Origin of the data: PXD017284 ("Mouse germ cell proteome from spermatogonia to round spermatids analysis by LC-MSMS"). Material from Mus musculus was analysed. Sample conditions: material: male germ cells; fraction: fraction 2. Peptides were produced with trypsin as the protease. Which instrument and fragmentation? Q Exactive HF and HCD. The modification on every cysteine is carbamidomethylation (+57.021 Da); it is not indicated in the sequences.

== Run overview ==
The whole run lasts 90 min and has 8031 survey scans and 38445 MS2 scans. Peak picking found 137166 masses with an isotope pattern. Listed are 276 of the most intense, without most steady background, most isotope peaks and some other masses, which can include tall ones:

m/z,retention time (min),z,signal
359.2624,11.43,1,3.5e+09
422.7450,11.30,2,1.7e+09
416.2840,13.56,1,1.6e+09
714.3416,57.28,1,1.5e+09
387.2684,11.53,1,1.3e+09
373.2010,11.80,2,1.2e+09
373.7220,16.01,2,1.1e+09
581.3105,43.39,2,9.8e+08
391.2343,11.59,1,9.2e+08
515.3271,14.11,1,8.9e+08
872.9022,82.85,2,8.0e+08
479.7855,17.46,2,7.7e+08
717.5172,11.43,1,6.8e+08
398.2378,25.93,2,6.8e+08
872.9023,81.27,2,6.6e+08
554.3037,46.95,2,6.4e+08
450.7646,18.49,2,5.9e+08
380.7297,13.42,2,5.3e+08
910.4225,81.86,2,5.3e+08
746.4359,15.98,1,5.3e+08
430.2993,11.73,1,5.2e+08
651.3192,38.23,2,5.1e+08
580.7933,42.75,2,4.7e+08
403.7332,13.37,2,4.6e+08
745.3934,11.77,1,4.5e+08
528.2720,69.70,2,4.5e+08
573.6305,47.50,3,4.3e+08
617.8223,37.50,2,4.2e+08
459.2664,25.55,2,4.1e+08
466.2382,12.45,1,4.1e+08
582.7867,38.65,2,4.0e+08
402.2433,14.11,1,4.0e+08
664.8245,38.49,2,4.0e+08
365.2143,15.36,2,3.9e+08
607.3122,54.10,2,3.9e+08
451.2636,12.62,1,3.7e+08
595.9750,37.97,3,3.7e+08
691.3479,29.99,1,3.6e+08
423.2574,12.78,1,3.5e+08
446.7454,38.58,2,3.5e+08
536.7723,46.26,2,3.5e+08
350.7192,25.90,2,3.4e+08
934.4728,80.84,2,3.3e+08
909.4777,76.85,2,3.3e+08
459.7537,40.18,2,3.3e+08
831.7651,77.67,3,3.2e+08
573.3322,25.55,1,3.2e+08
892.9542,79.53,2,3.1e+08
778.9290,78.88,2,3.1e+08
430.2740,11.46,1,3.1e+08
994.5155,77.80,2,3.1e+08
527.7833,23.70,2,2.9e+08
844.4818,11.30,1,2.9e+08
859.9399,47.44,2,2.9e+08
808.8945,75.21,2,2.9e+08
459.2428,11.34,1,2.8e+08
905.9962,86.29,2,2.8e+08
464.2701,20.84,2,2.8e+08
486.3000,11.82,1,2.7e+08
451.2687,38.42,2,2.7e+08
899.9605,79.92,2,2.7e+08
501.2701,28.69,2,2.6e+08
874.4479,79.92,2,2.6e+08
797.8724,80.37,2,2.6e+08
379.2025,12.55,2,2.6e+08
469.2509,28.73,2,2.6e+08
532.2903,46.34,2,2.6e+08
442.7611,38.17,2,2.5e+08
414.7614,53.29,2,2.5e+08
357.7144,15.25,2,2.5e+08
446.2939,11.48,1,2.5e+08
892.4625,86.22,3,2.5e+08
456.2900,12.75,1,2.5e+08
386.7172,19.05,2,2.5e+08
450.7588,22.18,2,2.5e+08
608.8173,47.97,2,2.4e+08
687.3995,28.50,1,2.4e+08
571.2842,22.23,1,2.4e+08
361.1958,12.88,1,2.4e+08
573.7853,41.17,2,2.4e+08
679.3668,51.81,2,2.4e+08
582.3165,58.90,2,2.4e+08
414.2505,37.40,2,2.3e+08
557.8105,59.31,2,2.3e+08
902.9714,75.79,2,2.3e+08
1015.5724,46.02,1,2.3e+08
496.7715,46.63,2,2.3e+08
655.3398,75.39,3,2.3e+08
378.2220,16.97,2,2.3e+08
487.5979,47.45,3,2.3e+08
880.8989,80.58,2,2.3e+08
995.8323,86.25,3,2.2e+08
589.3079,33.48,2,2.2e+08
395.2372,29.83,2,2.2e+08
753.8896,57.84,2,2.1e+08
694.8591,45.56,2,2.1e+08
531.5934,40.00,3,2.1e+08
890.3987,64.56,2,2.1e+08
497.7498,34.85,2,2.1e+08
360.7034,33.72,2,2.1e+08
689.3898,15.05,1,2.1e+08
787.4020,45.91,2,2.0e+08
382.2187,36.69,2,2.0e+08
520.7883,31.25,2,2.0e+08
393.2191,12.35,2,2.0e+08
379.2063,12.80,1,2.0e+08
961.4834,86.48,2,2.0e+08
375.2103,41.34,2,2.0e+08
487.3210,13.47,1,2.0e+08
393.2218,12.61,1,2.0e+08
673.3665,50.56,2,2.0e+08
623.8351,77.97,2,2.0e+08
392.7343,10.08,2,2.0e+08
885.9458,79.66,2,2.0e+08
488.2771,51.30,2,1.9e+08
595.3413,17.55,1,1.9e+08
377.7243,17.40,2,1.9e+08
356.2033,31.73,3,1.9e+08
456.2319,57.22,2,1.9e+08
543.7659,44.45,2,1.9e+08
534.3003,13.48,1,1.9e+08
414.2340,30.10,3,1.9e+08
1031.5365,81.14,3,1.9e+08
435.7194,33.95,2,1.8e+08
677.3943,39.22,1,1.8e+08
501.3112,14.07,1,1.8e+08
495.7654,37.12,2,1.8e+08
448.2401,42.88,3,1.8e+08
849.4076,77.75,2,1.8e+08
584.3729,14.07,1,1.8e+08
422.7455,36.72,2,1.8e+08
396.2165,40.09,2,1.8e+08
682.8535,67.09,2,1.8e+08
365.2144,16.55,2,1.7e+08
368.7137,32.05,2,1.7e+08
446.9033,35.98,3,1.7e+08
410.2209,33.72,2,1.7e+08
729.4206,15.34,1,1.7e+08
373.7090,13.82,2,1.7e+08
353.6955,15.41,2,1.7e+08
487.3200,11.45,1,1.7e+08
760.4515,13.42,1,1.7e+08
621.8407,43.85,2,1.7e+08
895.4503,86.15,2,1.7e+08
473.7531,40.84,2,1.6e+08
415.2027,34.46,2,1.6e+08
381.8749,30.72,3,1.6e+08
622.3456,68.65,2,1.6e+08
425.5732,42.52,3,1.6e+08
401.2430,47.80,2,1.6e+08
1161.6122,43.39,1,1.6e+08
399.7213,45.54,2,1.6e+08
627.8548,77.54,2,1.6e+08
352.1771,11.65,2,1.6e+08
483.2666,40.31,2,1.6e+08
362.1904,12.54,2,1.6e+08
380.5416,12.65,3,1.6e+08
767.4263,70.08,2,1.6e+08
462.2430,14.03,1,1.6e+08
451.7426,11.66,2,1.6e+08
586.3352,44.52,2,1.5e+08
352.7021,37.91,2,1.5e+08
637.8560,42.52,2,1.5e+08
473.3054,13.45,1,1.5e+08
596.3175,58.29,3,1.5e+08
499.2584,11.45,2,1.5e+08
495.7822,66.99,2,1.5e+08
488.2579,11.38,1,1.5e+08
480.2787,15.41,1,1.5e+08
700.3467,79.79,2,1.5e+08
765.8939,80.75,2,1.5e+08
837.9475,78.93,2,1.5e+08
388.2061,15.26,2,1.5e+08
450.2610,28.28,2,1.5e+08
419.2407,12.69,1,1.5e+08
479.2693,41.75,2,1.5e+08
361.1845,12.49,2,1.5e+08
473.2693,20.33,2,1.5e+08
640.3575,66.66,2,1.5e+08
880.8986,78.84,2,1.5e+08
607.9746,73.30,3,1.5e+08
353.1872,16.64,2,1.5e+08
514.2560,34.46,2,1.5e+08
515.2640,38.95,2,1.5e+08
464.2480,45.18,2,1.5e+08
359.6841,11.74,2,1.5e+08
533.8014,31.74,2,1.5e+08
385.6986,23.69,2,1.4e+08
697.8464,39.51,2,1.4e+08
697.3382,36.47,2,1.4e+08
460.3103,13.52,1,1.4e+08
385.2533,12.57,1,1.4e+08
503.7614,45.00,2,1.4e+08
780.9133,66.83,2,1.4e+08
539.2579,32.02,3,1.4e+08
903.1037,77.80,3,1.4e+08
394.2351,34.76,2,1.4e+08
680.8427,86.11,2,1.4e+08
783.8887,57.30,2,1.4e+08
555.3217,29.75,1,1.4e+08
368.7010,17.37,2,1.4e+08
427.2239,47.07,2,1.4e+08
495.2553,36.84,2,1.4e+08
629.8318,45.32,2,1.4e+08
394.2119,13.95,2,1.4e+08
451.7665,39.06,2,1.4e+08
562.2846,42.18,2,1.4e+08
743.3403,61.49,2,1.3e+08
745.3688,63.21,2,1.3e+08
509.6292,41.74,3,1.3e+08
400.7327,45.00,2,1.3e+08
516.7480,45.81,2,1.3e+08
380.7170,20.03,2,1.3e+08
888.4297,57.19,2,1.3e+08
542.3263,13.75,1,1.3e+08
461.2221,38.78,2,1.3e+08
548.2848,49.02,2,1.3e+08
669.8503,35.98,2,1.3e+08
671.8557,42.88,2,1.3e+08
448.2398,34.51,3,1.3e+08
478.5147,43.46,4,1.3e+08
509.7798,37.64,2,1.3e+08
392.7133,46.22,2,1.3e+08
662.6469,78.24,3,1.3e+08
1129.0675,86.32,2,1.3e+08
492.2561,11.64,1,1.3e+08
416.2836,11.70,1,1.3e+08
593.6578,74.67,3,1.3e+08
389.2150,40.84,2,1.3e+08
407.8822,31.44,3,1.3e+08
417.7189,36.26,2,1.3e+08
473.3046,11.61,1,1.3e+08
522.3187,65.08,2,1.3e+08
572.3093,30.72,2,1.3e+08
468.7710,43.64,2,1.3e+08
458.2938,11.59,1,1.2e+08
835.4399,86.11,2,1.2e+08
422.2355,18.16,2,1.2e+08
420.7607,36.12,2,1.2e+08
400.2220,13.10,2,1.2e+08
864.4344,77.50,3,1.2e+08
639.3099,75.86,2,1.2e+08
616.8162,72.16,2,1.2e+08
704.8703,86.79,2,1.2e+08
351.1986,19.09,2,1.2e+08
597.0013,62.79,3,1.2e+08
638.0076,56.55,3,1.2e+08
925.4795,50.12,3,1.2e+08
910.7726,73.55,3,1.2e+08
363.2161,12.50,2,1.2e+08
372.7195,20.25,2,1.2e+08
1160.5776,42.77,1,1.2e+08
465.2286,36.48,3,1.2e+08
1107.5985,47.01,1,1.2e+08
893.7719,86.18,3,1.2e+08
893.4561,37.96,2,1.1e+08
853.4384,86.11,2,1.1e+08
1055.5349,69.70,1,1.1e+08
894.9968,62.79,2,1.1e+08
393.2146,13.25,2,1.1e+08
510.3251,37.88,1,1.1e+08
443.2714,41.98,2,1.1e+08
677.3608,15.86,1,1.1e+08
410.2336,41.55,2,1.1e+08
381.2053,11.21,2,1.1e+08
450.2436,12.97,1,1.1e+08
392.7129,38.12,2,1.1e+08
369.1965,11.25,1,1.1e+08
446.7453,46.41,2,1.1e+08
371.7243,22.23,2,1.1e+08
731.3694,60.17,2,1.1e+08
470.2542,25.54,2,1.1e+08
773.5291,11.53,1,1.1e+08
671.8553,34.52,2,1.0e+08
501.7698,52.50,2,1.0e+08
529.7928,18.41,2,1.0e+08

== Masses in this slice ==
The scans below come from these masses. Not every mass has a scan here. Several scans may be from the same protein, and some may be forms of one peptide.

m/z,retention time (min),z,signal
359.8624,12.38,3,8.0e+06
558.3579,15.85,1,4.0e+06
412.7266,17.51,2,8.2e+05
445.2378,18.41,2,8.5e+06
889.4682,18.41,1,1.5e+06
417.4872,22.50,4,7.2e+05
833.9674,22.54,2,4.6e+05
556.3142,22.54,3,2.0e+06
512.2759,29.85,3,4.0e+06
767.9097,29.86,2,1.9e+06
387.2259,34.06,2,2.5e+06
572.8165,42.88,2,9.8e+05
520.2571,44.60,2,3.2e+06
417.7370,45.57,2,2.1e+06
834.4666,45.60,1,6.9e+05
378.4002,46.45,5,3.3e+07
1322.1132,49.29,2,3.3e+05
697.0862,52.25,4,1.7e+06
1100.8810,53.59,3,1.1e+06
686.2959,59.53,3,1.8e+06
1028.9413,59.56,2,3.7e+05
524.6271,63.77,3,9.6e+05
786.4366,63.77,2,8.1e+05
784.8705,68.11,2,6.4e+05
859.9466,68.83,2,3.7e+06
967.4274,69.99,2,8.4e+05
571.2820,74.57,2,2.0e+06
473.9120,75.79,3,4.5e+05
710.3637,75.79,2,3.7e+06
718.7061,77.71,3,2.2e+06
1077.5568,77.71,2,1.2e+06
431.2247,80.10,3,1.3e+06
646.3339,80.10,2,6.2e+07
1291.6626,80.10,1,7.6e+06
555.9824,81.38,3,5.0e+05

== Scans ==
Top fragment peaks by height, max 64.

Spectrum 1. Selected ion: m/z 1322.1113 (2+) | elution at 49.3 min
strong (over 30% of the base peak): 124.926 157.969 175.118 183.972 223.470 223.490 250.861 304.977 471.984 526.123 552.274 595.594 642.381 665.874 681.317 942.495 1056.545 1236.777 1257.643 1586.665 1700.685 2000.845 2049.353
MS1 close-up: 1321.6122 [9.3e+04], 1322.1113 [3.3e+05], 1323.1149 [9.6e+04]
Candidate peptides:
  KLTALDYHNPSGFNCKDETEFR isolated at M+1, strong, 90%
Protein: RNA transcription, translation and transport factor protein (RTRAF, Q9CQE8)
Matched peaks: 175.118 [y1], 552.274 [y4], 642.381 [b6], 681.317 [y5], 942.495 [b8], 1056.545 [b9], 1586.665 [y13], 2000.845 [y16]

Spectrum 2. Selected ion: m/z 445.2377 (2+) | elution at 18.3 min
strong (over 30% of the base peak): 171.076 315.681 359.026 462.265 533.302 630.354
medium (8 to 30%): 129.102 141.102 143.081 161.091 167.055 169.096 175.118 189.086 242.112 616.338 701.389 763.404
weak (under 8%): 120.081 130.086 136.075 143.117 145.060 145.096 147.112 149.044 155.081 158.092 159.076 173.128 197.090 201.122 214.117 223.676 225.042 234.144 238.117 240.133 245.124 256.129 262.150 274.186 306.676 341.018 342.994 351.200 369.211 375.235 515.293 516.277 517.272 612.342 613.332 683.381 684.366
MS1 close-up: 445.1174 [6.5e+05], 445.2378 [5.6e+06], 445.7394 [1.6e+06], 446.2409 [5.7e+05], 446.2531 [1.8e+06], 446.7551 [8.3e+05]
Candidate peptides:
  STAPASLSR, very strong, 99%
Protein: Nuclear pore complex protein Nup214 (Nup214, Q80U93)
Matched peaks: 141.102 [int(AP-CO)], 158.092 [y1-NH3], 159.076 [int(AS)], 161.091 [a2], 169.096 [int(AP)], 171.076 [b2-H2O], 173.128 [int(SL-CO)], 175.118 [y1], 189.086 [b2], 201.122 [int(SL)], 238.117 [int(PAS-H2O)], 240.133 [int(APA)], 242.112 [b3-H2O], 245.124 [y2-NH3], 256.129 [int(PAS)], 262.150 [y2], 306.676 [y6-H2O++], 315.681 [y6++], 351.200 [y7++], 369.211 [int(PASL)], 375.235 [y3], 462.265 [y4], 515.293 [y5-H2O], 516.277 [y5-NH3], 533.302 [y5], 612.342 [y6-H2O], 613.332 [y6-NH3], 630.354 [y6], 683.381 [y7-H2O], 684.366 [y7-NH3], 701.389 [y7]

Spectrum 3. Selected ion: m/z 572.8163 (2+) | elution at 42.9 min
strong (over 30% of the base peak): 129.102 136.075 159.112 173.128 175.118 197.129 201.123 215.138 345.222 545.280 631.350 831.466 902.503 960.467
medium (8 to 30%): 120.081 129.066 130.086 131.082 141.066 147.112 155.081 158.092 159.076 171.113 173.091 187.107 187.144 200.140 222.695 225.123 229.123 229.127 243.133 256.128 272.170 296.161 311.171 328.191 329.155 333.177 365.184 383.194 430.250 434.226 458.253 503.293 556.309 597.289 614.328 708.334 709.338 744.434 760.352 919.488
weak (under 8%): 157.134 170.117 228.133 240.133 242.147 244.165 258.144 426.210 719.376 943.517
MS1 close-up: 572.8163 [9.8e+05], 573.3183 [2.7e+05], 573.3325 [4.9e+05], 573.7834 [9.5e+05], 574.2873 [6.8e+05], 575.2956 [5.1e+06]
Candidate peptides:
  EIASLQNTIR, very strong, 99%
Protein: Coiled-coil domain containing 152 (Ccdc152, E9PX14)
Matched peaks: 158.092 [y1-NH3], 175.118 [y1], 215.138 [a2], 225.123 [b2-H2O], 243.133 [b2], 296.161 [b3-H2O], 383.194 [b4-H2O], 503.293 [y4], 614.328 [y5-NH3], 631.350 [y5], 744.434 [y6], 831.466 [y7], 902.503 [y8]
Probable second peptide in the scan: SVSLYYTGEK, charge 2, m/z 573.78; its peaks: 147.112 [y1], 187.107 [b2], 333.177 [y3], 434.226 [y4], 597.289 [y5], 760.352 [y6], 960.467 [y8]

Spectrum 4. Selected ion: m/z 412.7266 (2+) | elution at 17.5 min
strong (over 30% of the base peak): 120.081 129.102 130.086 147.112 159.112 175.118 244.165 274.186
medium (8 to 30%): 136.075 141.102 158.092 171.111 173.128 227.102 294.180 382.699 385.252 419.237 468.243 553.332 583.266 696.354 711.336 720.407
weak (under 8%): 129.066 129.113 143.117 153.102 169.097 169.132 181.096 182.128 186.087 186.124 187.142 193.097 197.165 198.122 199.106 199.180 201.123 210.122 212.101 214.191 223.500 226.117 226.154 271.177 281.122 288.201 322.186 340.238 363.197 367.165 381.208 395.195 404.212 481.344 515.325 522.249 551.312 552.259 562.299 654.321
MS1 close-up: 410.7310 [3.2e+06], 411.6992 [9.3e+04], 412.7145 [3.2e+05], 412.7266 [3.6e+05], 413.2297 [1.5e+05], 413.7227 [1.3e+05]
Candidate peptides:
  KLDSSFK, very strong, 99%
Protein: Serine-protein kinase ATM (Atm, Q62388)
Matched peaks: 120.081 [Imm-F], 129.102 [y1-H2O], 130.086 [y1-NH3], 147.112 [y1], 214.191 [a2], 294.180 [y2], 363.197 [y3-H2O], 381.208 [y3], 404.212 [prec-NH3++], 468.243 [y4], 583.266 [y5], 696.354 [y6]

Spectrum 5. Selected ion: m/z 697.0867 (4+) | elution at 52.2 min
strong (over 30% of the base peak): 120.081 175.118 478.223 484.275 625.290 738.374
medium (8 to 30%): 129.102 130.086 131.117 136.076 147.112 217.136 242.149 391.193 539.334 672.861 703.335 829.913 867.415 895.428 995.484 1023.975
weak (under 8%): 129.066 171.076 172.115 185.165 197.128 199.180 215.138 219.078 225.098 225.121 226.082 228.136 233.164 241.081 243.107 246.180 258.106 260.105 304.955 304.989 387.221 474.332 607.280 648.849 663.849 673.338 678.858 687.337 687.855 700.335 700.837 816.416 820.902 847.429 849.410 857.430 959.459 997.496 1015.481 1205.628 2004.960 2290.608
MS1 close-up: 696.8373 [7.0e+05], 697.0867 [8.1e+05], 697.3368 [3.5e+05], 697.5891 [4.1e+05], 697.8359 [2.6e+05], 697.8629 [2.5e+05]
Candidate peptides:
  LQQNVDKLEHHSTQMQELFSSER isolated at M+1, strong, 90%
Protein: Kinesin-like protein KIF15 (Kif15, Q6P9L6)
Matched peaks: 120.081 [Imm-F], 175.118 [y1], 225.098 [int(HS)], 225.121 [b2-NH3], 242.149 [b2], 243.107 [int(QN)], 258.106 [int(QE)], 260.105 [int(QM)], 391.193 [y3], 478.223 [y4], 607.280 [y5-H2O], 625.290 [y5], 738.374 [y6], 820.902 [b14-H2O++], 829.913 [b14++], 849.410 [y7-H2O], 867.415 [y7], 895.428 [b15++], 959.459 [b16++], 995.484 [y8], 1023.975 [b17++], 1205.628 [b10]

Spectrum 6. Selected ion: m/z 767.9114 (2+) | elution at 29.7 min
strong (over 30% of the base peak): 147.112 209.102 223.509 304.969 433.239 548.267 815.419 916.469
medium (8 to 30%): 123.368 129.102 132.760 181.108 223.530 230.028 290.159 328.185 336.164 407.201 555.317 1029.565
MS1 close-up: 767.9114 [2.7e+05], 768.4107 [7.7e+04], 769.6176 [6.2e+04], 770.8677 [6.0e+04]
Candidate peptides:
  TPHAVLTPVAN(+0.98)SQAK, very strong, 98%
Protein: Nuclear pore complex protein Nup214 (Nup214, Q80U93)
Matched peaks: 129.102 [y1-H2O], 147.112 [y1], 181.108 [int(HA-CO)], 209.102 [int(HA)], 336.164 [b3], 407.201 [b4], 433.239 [y4], 548.267 [y5], 815.419 [y8], 916.469 [y9], 1029.565 [y10]

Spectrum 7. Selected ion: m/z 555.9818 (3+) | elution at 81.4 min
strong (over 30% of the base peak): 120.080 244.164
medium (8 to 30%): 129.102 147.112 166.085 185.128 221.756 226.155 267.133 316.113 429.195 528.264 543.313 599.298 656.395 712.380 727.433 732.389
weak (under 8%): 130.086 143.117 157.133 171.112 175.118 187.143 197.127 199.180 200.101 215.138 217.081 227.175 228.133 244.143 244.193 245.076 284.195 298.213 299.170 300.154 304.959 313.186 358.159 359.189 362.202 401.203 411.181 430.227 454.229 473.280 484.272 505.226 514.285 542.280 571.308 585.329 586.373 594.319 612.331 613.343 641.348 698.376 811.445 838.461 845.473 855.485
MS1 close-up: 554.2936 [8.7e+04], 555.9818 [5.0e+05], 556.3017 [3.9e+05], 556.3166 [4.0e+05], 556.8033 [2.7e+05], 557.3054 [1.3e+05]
Candidate peptides:
  IN(+0.98)EAIVAVQAIIADPK, moderate, 70%
Protein: RNA transcription, translation and transport factor protein (RTRAF, Q9CQE8), if the peptide is right
Matched peaks: 129.102 [y1-H2O], 130.086 [y1-NH3], 143.117 [int(VA-CO)], 147.112 [y1], 157.133 [int(AI-CO)], 171.112 [int(VA)], 185.128 [int(AI)], 199.180 [int(II-CO)], 200.101 [int(QA)], 217.081 [int(N(+0.98)E-CO)], 226.155 [y2-H2O], 227.175 [int(II)], 228.133 [int(VQ)], 244.164 [y2], 245.076 [int(N(+0.98)E)], 284.195 [int(AIV)], 298.213 [int(AII)], 299.170 [int(AVQ)], 300.154 [int(IAD)], 313.186 [int(QAI)], 316.113 [int(N(+0.98)EA)], 358.159 [b3], 359.189 [y3], 401.203 [a4], 411.181 [b4-H2O], 429.195 [b4], 430.227 [y4], 514.285 [a5], 542.280 [b5], 543.313 [y5], 641.348 [b6], 656.395 [y6], 712.380 [b7], 727.433 [y7], 811.445 [b8], 838.461 [y8-NH3], 855.485 [y8]

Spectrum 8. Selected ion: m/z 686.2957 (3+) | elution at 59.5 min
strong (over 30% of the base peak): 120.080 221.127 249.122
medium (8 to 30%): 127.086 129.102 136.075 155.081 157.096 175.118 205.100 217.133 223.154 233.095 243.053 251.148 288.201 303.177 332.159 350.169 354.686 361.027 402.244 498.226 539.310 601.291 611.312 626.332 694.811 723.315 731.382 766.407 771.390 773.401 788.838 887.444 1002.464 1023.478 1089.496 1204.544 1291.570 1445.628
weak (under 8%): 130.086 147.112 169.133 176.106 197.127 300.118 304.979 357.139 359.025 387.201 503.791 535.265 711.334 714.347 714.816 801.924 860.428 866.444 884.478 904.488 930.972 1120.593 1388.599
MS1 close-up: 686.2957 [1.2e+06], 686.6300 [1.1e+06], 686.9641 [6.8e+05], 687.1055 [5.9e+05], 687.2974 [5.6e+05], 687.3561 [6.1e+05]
Candidate peptides:
  TFTMMGPSDSDNFSHNLR, very strong, 99%
Protein: Kinesin-like protein KIF15 (Kif15, Q6P9L6)
Matched peaks: 120.080 [Imm-F], 127.086 [int(GP-CO)], 155.081 [int(GP)], 175.118 [y1], 205.100 [int(TM-CO)], 221.127 [a2], 233.095 [int(TM)], 249.122 [b2], 288.201 [y2], 300.118 [int(PSD)], 332.159 [b3-H2O], 350.169 [b3], 357.139 [int(GPSD)], 387.201 [y6++], 402.244 [y3], 539.310 [y4], 626.332 [y5], 694.811 [y12++], 714.816 [y13-NH3++], 723.315 [y13++], 773.401 [y6], 788.838 [y14++], 887.444 [y7], 1002.464 [y8], 1089.496 [y9], 1204.544 [y10], 1291.570 [y11], 1388.599 [y12], 1445.628 [y13]

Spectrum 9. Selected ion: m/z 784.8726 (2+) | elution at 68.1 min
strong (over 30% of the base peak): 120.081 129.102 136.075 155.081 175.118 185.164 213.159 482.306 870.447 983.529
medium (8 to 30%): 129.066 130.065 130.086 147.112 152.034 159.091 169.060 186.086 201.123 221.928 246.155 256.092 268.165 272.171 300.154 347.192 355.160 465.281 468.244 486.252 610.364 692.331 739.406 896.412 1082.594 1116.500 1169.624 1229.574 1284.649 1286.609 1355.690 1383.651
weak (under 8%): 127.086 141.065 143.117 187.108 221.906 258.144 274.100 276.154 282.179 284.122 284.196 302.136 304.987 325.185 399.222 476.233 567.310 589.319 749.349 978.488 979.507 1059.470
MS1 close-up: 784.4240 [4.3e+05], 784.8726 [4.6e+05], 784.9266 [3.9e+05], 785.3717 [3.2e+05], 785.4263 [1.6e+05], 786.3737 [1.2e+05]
Candidate peptides:
  GQPGLGYFCLEAEK, very strong, 99%
Protein: Autophagy-related protein 2 homolog A (Atg2a, Q6P4T0)
Matched peaks: 120.081 [Imm-F], 129.102 [y1-H2O], 130.086 [y1-NH3], 136.075 [Imm-Y], 147.112 [y1], 169.060 [b2-NH3], 186.086 [b2], 258.144 [y2-H2O], 268.165 [int(PGL)], 276.154 [y2], 325.185 [int(PGLG)], 347.192 [y3], 476.233 [y4], 589.319 [y5], 692.331 [y12++], 749.349 [y6], 896.412 [y7], 1059.470 [y8], 1116.500 [y9], 1229.574 [y10], 1286.609 [y11], 1383.651 [y12]

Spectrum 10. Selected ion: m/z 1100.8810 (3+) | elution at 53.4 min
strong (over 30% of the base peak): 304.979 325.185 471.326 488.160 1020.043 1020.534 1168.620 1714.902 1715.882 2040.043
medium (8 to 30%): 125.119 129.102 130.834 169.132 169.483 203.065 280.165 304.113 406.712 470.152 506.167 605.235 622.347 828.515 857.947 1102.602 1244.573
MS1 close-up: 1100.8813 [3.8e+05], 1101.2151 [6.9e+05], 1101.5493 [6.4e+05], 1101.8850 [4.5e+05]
Candidate peptides:
  SDSSEVSATTPSLPVQPQSTQASLQTSDPVKK, strong, 90%
Protein: Nuclear pore complex protein Nup214 (Nup214, Q80U93)
Matched peaks: 129.102 [y1-H2O], 203.065 [b2], 304.113 [int(SSE)], 325.185 [int(PVQ)], 471.326 [y4], 488.160 [b5-H2O], 506.167 [b5], 605.235 [b6], 857.947 [y16++], 1020.043 [y19++], 1102.602 [y10], 1168.620 [y22++]

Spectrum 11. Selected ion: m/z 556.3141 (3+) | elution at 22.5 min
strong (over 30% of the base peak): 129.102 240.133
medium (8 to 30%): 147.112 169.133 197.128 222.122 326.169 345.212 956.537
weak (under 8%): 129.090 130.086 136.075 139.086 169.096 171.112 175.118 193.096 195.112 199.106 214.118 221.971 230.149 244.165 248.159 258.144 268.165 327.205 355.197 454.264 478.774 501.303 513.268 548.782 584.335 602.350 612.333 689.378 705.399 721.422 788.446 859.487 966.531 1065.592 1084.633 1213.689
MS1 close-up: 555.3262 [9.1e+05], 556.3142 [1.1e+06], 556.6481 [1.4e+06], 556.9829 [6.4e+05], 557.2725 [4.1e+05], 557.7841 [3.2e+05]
Candidate peptides:
  EKPVEKPAVSTGVPTK, very strong, 99%
Protein: Regulation of nuclear pre-mRNA domain-containing protein 2 (Rprd2, Q6NXI6)
Matched peaks: 129.102 [y1-H2O], 130.086 [y1-NH3], 147.112 [y1], 169.096 [b3-H2O++], 169.133 [int(PV-CO)], 171.112 [int(AV)], 197.128 [int(PV)], 199.106 [int(PT)], 230.149 [a2], 240.133 [b2-H2O], 248.159 [y2], 258.144 [b2], 268.165 [int(PAV)], 326.169 [int(PVE)], 327.205 [a3], 345.212 [y3], 355.197 [b3], 454.264 [b4], 478.774 [y10++], 501.303 [y5], 513.268 [int(PAVSTG)], 584.335 [y6-H2O], 602.350 [y6], 612.333 [b12++], 689.378 [y7], 705.399 [y14++], 788.446 [y8], 859.487 [y9], 956.537 [y10], 1065.592 [b10], 1084.633 [y11]

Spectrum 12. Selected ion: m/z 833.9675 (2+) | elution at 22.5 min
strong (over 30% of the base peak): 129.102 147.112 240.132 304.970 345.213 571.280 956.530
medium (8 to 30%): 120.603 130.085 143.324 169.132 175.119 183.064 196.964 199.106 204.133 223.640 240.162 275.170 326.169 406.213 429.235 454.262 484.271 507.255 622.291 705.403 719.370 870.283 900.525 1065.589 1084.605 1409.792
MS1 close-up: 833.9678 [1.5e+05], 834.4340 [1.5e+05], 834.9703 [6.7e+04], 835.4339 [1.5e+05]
Same neutral mass as scan 11, at another charge and at about the same time. Shared peaks include that scan's b4, b10, y1, y3, y10 and y14++.
Candidate peptides:
  EKPVEKPAVSTGVPTK, strong, 90%
Protein: Regulation of nuclear pre-mRNA domain-containing protein 2 (Rprd2, Q6NXI6)
Matched peaks: 129.102 [y1-H2O], 130.085 [y1-NH3], 147.112 [y1], 199.106 [int(PT)], 240.132 [b2-H2O], 326.169 [int(PVE)], 345.213 [y3], 454.262 [b4], 484.271 [y5-NH3], 705.403 [y14++], 956.530 [y10], 1065.589 [b10], 1409.792 [y14]

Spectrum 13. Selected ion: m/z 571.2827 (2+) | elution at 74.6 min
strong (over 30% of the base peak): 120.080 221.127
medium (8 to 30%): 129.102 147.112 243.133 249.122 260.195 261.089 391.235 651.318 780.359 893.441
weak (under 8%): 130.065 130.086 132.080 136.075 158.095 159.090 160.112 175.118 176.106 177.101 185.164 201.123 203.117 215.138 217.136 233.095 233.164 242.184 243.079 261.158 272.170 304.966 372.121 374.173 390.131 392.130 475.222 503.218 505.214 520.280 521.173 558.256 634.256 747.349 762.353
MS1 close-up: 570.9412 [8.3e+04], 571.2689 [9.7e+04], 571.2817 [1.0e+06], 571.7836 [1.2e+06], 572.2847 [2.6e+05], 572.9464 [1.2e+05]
Candidate peptides:
  TFLEMEMLK, very strong, 99%
Protein: Kinesin-like protein KIF15 (Kif15, Q6P9L6)
Matched peaks: 120.080 [Imm-F], 129.102 [y1-H2O], 130.086 [y1-NH3], 147.112 [y1], 215.138 [int(LE-CO)], 221.127 [a2], 233.095 [int(EM-CO)], 233.164 [int(FL-CO)], 242.184 [y2-H2O], 243.079 [int(EM-H2O)], 243.133 [int(LE)], 249.122 [b2], 260.195 [y2], 261.089 [int(EM)], 261.158 [int(FL)], 372.121 [int(EME-H2O)], 374.173 [int(LEM)], 390.131 [int(EME)], 391.235 [y3], 392.130 [int(MEM)], 503.218 [int(LEME)], 505.214 [int(MEML)], 520.280 [y4], 521.173 [int(EMEM)], 651.318 [y5], 762.353 [y6-H2O], 780.359 [y6], 893.441 [y7]

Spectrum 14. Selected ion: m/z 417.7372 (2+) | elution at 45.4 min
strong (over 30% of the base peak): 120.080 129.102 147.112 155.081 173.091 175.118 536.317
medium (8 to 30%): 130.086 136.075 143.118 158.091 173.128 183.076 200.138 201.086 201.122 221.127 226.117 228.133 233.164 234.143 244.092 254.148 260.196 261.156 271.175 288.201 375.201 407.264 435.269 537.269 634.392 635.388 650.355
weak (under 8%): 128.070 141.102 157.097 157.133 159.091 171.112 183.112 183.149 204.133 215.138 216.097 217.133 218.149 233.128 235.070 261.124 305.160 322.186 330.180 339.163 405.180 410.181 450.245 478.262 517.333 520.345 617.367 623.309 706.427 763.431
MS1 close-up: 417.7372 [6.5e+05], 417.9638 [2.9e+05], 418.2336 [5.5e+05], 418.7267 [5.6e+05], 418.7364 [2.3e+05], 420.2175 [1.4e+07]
Candidate peptides:
  AENLFLK, very strong, 99%
Protein: Kinesin-like protein KIF15 (Kif15, Q6P9L6)
Matched peaks: 120.080 [Imm-F], 129.102 [y1-H2O], 130.086 [y1-NH3], 147.112 [y1], 173.091 [a2], 183.076 [b2-H2O], 201.086 [b2], 260.196 [y2], 375.201 [int(NLF)], 407.264 [y3], 520.345 [y4], 617.367 [y5-NH3], 634.392 [y5], 763.431 [y6]

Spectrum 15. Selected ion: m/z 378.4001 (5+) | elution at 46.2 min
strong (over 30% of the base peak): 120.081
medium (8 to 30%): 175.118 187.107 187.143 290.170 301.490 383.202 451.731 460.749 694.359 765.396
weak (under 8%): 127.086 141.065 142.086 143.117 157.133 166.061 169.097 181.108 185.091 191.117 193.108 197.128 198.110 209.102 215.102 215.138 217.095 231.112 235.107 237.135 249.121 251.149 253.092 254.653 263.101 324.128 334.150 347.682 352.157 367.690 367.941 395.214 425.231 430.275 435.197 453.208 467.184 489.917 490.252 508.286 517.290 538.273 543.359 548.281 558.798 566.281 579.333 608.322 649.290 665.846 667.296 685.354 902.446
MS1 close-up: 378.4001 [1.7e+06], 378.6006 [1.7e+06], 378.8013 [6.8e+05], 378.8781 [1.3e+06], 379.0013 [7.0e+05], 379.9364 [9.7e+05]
Candidate peptides:
  IITVM(+15.99)GARQHAWFWR, moderate, 75%
Protein: RIB43A domain with coiled-coils 2 (Ribc2, A0A2R8VJV6), if the peptide is right
Matched peaks: 120.081 [Imm-F], 175.118 [y1], 181.108 [y2++], 301.490 [y6+++], 347.682 [y4++], 383.202 [y5++], 451.731 [y6++], 694.359 [y4], 765.396 [y5], 902.446 [y6]

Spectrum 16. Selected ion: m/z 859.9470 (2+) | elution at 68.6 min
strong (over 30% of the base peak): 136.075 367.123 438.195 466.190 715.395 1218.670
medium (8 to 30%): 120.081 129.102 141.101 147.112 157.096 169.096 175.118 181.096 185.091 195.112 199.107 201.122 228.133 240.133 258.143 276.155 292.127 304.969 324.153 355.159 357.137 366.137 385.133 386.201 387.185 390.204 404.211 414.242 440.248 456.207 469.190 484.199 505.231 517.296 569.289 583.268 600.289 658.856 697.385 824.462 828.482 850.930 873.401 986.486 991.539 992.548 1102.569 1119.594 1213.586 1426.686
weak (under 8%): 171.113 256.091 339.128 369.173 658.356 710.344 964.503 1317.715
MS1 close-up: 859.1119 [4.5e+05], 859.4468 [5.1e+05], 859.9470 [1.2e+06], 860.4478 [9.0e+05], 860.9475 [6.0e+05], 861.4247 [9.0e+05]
Candidate peptides:
  QN(+0.98)GTVVQYLPTLQEK, very strong, 98%
Protein: Nuclear pore complex protein Nup214 (Nup214, Q80U93)
Matched peaks: 129.102 [y1-H2O], 136.075 [Imm-Y], 147.112 [y1], 171.113 [int(PT-CO)], 181.096 [int(PT-H2O)], 199.107 [int(PT)], 201.122 [int(TV)], 228.133 [int(VQ)], 258.143 [y2-H2O], 276.155 [y2], 292.127 [int(QY)], 385.133 [b4-NH3], 386.201 [y3-H2O], 387.185 [y3-NH3], 404.211 [y3], 440.248 [int(PTLQ)], 484.199 [b5-NH3], 517.296 [y4], 569.289 [int(PTLQE)], 583.268 [b6-NH3], 600.289 [b6], 697.385 [y6-H2O], 710.344 [b7-H2O], 715.395 [y6], 828.482 [y7], 850.930 [prec-H2O++], 873.401 [b8-H2O], 986.486 [b9-H2O], 991.539 [y8], 992.548 [y8 13C], 1102.569 [y9-NH3], 1119.594 [y9], 1218.670 [y10], 1317.715 [y11]

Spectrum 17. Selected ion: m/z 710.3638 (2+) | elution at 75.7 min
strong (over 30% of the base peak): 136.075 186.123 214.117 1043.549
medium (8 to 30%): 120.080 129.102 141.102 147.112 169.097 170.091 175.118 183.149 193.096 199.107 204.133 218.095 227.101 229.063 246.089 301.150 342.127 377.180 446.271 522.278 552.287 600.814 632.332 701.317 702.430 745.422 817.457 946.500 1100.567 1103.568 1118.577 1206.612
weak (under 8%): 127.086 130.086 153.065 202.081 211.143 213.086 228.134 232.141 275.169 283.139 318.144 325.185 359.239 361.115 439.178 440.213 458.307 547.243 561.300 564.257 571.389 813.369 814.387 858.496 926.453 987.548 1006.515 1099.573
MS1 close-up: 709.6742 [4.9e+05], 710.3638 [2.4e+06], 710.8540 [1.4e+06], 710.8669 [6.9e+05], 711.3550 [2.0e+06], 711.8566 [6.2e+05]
Candidate peptides:
  NVYPEDMIVALR, very strong, 99%
Protein: Regulation of nuclear pre-mRNA domain-containing protein 2 (Rprd2, Q6NXI6)
Matched peaks: 136.075 [Imm-Y], 175.118 [y1], 186.123 [a2], 199.107 [int(PE-CO)], 214.117 [b2], 227.101 [int(PE)], 342.127 [int(PED)], 359.239 [y3], 377.180 [b3], 458.307 [y4], 522.278 [y9++], 571.389 [y5], 702.430 [y6], 817.457 [y7], 946.500 [y8], 1043.549 [y9], 1206.612 [y10]

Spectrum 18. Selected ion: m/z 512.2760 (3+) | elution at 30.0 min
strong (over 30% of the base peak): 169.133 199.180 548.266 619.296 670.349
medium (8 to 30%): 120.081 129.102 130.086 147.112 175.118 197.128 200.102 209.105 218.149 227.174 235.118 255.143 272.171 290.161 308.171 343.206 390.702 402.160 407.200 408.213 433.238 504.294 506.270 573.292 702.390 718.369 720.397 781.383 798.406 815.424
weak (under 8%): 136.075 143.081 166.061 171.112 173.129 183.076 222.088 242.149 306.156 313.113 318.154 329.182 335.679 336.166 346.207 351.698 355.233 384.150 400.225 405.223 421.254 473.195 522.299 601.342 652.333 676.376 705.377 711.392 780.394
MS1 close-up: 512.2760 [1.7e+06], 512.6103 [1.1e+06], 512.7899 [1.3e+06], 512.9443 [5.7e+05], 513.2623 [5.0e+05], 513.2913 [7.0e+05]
Same neutral mass as scan 6, in a different charge state and at about the same time. Shared peaks include that scan's b3, b4, y1, y4, y5 and y8.
Candidate peptides:
  TPHAVLTPVAN(+0.98)SQAK, very strong, 99%
Protein: Nuclear pore complex protein Nup214 (Nup214, Q80U93)
Matched peaks: 129.102 [y1-H2O], 130.086 [y1-NH3], 147.112 [y1], 171.112 [a2], 218.149 [y2], 306.156 [int(PHA)], 308.171 [a3], 318.154 [b3-H2O], 329.182 [y3-NH3], 336.166 [b3], 346.207 [y3], 351.698 [b7-H2O++], 400.225 [b8-H2O++], 402.160 [int(AN(+0.98)SQ)], 405.223 [int(PHAV)], 407.200 [b4], 408.213 [y8++], 421.254 [int(HAVL)], 433.238 [y4], 506.270 [b5], 548.266 [y5], 601.342 [b6-H2O], 619.296 [y6], 702.390 [b7-H2O], 718.369 [y7], 720.397 [b7], 798.406 [y8-NH3], 815.424 [y8]

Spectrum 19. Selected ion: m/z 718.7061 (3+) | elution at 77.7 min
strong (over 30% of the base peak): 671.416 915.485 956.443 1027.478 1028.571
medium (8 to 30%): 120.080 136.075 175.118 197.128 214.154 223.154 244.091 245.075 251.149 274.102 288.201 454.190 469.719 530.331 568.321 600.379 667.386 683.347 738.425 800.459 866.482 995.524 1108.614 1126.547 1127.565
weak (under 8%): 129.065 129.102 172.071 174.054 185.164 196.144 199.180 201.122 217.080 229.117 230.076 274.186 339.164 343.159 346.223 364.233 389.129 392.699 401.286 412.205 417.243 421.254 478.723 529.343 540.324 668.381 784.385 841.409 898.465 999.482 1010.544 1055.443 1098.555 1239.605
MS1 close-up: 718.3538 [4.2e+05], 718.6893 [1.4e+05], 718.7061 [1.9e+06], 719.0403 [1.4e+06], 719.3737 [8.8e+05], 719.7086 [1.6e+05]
Candidate peptides:
  HILGFDTGDAVLN(+0.98)EAAQILR, strong, 90%
Protein: RNA transcription, translation and transport factor protein (RTRAF, Q9CQE8)
Matched peaks: 120.080 [Imm-F], 175.118 [y1], 201.122 [int(LN(+0.98)-CO)], 217.080 [int(DT)], 223.154 [a2], 229.117 [int(LN(+0.98))], 244.091 [int(GDA)], 245.075 [int(N(+0.98)E)], 251.149 [b2], 274.102 [int(DTG)], 288.201 [y2], 343.159 [int(GDAV)], 346.223 [b3-H2O], 364.233 [b3], 389.129 [int(DTGD)], 392.699 [b7++], 401.286 [y3], 412.205 [b8-H2O++], 421.254 [b4], 469.719 [b9-H2O++], 478.723 [b9++], 529.343 [y4], 540.324 [a5], 568.321 [b5], 600.379 [y5], 671.416 [y6], 683.347 [b6], 800.459 [y7], 841.409 [b8], 898.465 [y8-NH3], 915.485 [y8], 956.443 [b9], 999.482 [a10], 1027.478 [b10], 1028.571 [y9], 1098.555 [a11], 1126.547 [b11]

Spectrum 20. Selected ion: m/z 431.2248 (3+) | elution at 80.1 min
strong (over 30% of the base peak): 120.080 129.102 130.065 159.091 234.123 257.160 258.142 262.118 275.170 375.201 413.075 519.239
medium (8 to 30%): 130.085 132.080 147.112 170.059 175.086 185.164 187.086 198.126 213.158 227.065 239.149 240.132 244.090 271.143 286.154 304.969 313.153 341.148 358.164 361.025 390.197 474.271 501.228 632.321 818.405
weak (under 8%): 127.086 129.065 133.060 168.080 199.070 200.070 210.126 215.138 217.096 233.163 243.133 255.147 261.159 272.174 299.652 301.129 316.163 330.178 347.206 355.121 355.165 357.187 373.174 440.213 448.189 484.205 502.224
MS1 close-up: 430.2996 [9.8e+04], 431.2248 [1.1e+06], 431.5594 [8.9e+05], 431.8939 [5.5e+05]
Candidate peptides:
  NFIVWLEDQK, very strong, 99%
Protein: RNA transcription, translation and transport factor protein (RTRAF, Q9CQE8)
Matched peaks: 120.080 [Imm-F], 129.102 [y1-H2O], 130.085 [y1-NH3], 147.112 [y1], 159.091 [Imm-W], 185.164 [int(IV-CO)], 187.086 [y3-NH3++], 213.158 [int(IV)], 215.138 [int(LE-CO)], 233.163 [int(FI-CO)], 234.123 [a2], 243.133 [int(LE)], 244.090 [int(DQ)], 257.160 [y2-H2O], 258.142 [y2-NH3], 261.159 [int(FI)], 262.118 [b2], 275.170 [y2], 286.154 [int(VW)], 347.206 [a3], 357.187 [b3-H2O], 373.174 [y3-NH3], 375.201 [b3], 390.197 [y3], 474.271 [b4], 501.228 [y4-H2O], 519.239 [y4], 632.321 [y5], 818.405 [y6]

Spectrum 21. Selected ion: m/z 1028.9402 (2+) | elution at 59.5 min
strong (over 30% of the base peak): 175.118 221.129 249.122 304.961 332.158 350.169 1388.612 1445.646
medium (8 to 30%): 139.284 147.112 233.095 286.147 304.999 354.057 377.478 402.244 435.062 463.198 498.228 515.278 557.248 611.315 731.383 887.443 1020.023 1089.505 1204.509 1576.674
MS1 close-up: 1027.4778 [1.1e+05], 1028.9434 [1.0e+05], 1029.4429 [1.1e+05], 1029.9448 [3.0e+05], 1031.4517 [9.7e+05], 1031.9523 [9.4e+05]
The same neutral mass as scan 8, at another charge and at about the same time. Shared peaks include scan 8's b2, b3, y1, y3, y7, y9, y12 and y13.
Candidate peptides:
  TFTMMGPSDSDNFSHNLR, very strong, 99%
Protein: Kinesin-like protein KIF15 (Kif15, Q6P9L6)
Matched peaks: 175.118 [y1], 221.129 [a2], 233.095 [int(TM)], 249.122 [b2], 332.158 [b3-H2O], 350.169 [b3], 402.244 [y3], 463.198 [b4-H2O], 887.443 [y7], 1089.505 [y9], 1388.612 [y12], 1445.646 [y13], 1576.674 [y14]

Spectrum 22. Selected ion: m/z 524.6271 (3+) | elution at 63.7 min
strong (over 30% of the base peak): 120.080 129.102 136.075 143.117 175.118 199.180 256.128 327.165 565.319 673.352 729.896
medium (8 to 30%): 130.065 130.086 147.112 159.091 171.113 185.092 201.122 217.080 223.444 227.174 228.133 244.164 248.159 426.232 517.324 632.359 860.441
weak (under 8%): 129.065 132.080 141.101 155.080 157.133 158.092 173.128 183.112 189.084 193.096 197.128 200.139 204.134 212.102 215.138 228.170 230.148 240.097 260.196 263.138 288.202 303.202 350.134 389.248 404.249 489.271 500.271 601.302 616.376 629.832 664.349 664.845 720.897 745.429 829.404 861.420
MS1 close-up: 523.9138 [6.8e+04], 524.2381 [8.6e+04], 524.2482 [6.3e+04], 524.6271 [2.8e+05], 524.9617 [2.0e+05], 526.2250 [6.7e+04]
Candidate peptides:
  LLSELRDEVQTLR, very strong, 99%
Protein: Kinesin-like protein KIF15 (Kif15, Q6P9L6)
Matched peaks: 158.092 [y1-NH3], 175.118 [y1], 199.180 [a2], 227.174 [b2], 288.202 [y2], 389.248 [y3], 565.319 [y9++], 616.376 [y5], 629.832 [y10++], 664.349 [y11-H2O++], 664.845 [y11-NH3++], 673.352 [y11++], 720.897 [y12-H2O++], 729.896 [y12++], 860.441 [y7]

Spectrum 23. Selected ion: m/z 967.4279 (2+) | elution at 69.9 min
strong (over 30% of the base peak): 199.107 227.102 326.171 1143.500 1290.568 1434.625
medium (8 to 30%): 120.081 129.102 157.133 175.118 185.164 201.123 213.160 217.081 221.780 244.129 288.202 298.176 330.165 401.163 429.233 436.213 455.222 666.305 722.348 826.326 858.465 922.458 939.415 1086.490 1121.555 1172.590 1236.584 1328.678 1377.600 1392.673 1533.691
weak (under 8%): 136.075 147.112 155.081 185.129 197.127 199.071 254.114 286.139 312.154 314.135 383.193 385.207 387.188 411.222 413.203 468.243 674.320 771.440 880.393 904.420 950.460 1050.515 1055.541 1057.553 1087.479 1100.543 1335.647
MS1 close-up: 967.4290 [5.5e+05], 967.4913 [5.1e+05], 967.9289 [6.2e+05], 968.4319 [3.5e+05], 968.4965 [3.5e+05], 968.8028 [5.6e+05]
Candidate peptides:
  SSPEVGSFGFLCTESSSR, very strong, 99%
Protein: Kinesin-like protein KIF15 (Kif15, Q6P9L6)
Matched peaks: 120.081 [Imm-F], 175.118 [y1], 244.129 [a3], 254.114 [b3-H2O], 286.139 [int(EVG)], 314.135 [int(SPE)], 326.171 [int(PEV)], 383.193 [int(PEVG)], 401.163 [b4], 413.203 [int(SPEV)], 436.213 [y4], 666.305 [y6], 826.326 [y7], 880.393 [y16++], 939.415 [y8], 1086.490 [y9], 1143.500 [y10], 1290.568 [y11], 1377.600 [y12], 1434.625 [y13], 1533.691 [y14]

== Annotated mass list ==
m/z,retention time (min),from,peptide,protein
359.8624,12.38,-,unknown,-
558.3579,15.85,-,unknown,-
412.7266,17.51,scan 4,KLDSSFK,Atm
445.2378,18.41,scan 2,STAPASLSR,Nup214
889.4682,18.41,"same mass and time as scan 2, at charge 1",STAPASLSR,Nup214
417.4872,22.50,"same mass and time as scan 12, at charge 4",EKPVEKPAVSTGVPTK,Rprd2
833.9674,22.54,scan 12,EKPVEKPAVSTGVPTK,Rprd2
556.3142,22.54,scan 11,EKPVEKPAVSTGVPTK,Rprd2
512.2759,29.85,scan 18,TPHAVLTPVAN(+0.98)SQAK,Nup214
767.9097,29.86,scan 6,TPHAVLTPVAN(+0.98)SQAK,Nup214
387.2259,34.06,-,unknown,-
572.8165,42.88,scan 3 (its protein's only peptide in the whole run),EIASLQNTIR,Ccdc152 (rests on one peptide)
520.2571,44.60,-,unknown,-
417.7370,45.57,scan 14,AENLFLK,Kif15
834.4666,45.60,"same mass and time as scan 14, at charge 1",AENLFLK,Kif15
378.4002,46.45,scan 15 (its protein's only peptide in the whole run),IITVM(+15.99)GARQHAWFWR (uncertain),"Ribc2, if the peptide is right (rests on one peptide)"
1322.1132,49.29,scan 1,KLTALDYHNPSGFNCKDETEFR isolated at M+1,RTRAF
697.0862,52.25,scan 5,LQQNVDKLEHHSTQMQELFSSER isolated at M+1,Kif15
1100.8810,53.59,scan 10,SDSSEVSATTPSLPVQPQSTQASLQTSDPVKK,Nup214
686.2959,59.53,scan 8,TFTMMGPSDSDNFSHNLR,Kif15
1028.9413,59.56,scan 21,TFTMMGPSDSDNFSHNLR,Kif15
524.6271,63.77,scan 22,LLSELRDEVQTLR,Kif15
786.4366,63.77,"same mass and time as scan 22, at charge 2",LLSELRDEVQTLR,Kif15
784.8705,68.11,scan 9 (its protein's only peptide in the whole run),GQPGLGYFCLEAEK,Atg2a (rests on one peptide)
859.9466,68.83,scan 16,QN(+0.98)GTVVQYLPTLQEK,Nup214
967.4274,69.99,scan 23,SSPEVGSFGFLCTESSSR,Kif15
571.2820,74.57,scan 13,TFLEMEMLK,Kif15
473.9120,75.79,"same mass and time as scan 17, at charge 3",NVYPEDMIVALR,Rprd2
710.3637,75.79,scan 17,NVYPEDMIVALR,Rprd2
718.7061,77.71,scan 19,HILGFDTGDAVLN(+0.98)EAAQILR,RTRAF
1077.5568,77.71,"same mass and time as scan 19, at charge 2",HILGFDTGDAVLN(+0.98)EAAQILR,RTRAF
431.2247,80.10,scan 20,NFIVWLEDQK,RTRAF
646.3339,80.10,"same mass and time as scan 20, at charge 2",NFIVWLEDQK,RTRAF
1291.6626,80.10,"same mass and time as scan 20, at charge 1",NFIVWLEDQK,RTRAF
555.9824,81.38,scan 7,IN(+0.98)EAIVAVQAIIADPK (uncertain),"RTRAF, if the peptide is right"

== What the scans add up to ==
- Scans 1, 19 and 20: 3 peptides of RNA transcription, translation and transport factor protein (RTRAF, Q9CQE8). These scans cover residues 5-36 and 186-205 of its 244 residues. Scan 7 may belong here too.
- Scans 2, 6, 10, 16 and 18: 4 peptides of Nuclear pore complex protein Nup214 (Nup214, Q80U93). These scans cover residues 212-226, 951-959, 1156-1170 and 1518-1549 of its 2085 residues.
- Scans 5, 8, 13, 14, 21, 22 and 23: 6 peptides of Kinesin-like protein KIF15 (Kif15, Q6P9L6). These scans cover residues 116-133, 489-501, 676-693, 743-765, 1322-1330 and 1375-1381 of its 1387 residues.
- Scans 11, 12 and 17: 2 peptides of Regulation of nuclear pre-mRNA domain-containing protein 2 (Rprd2, Q6NXI6). These scans cover residues 131-142 and 408-423 of its 1469 residues.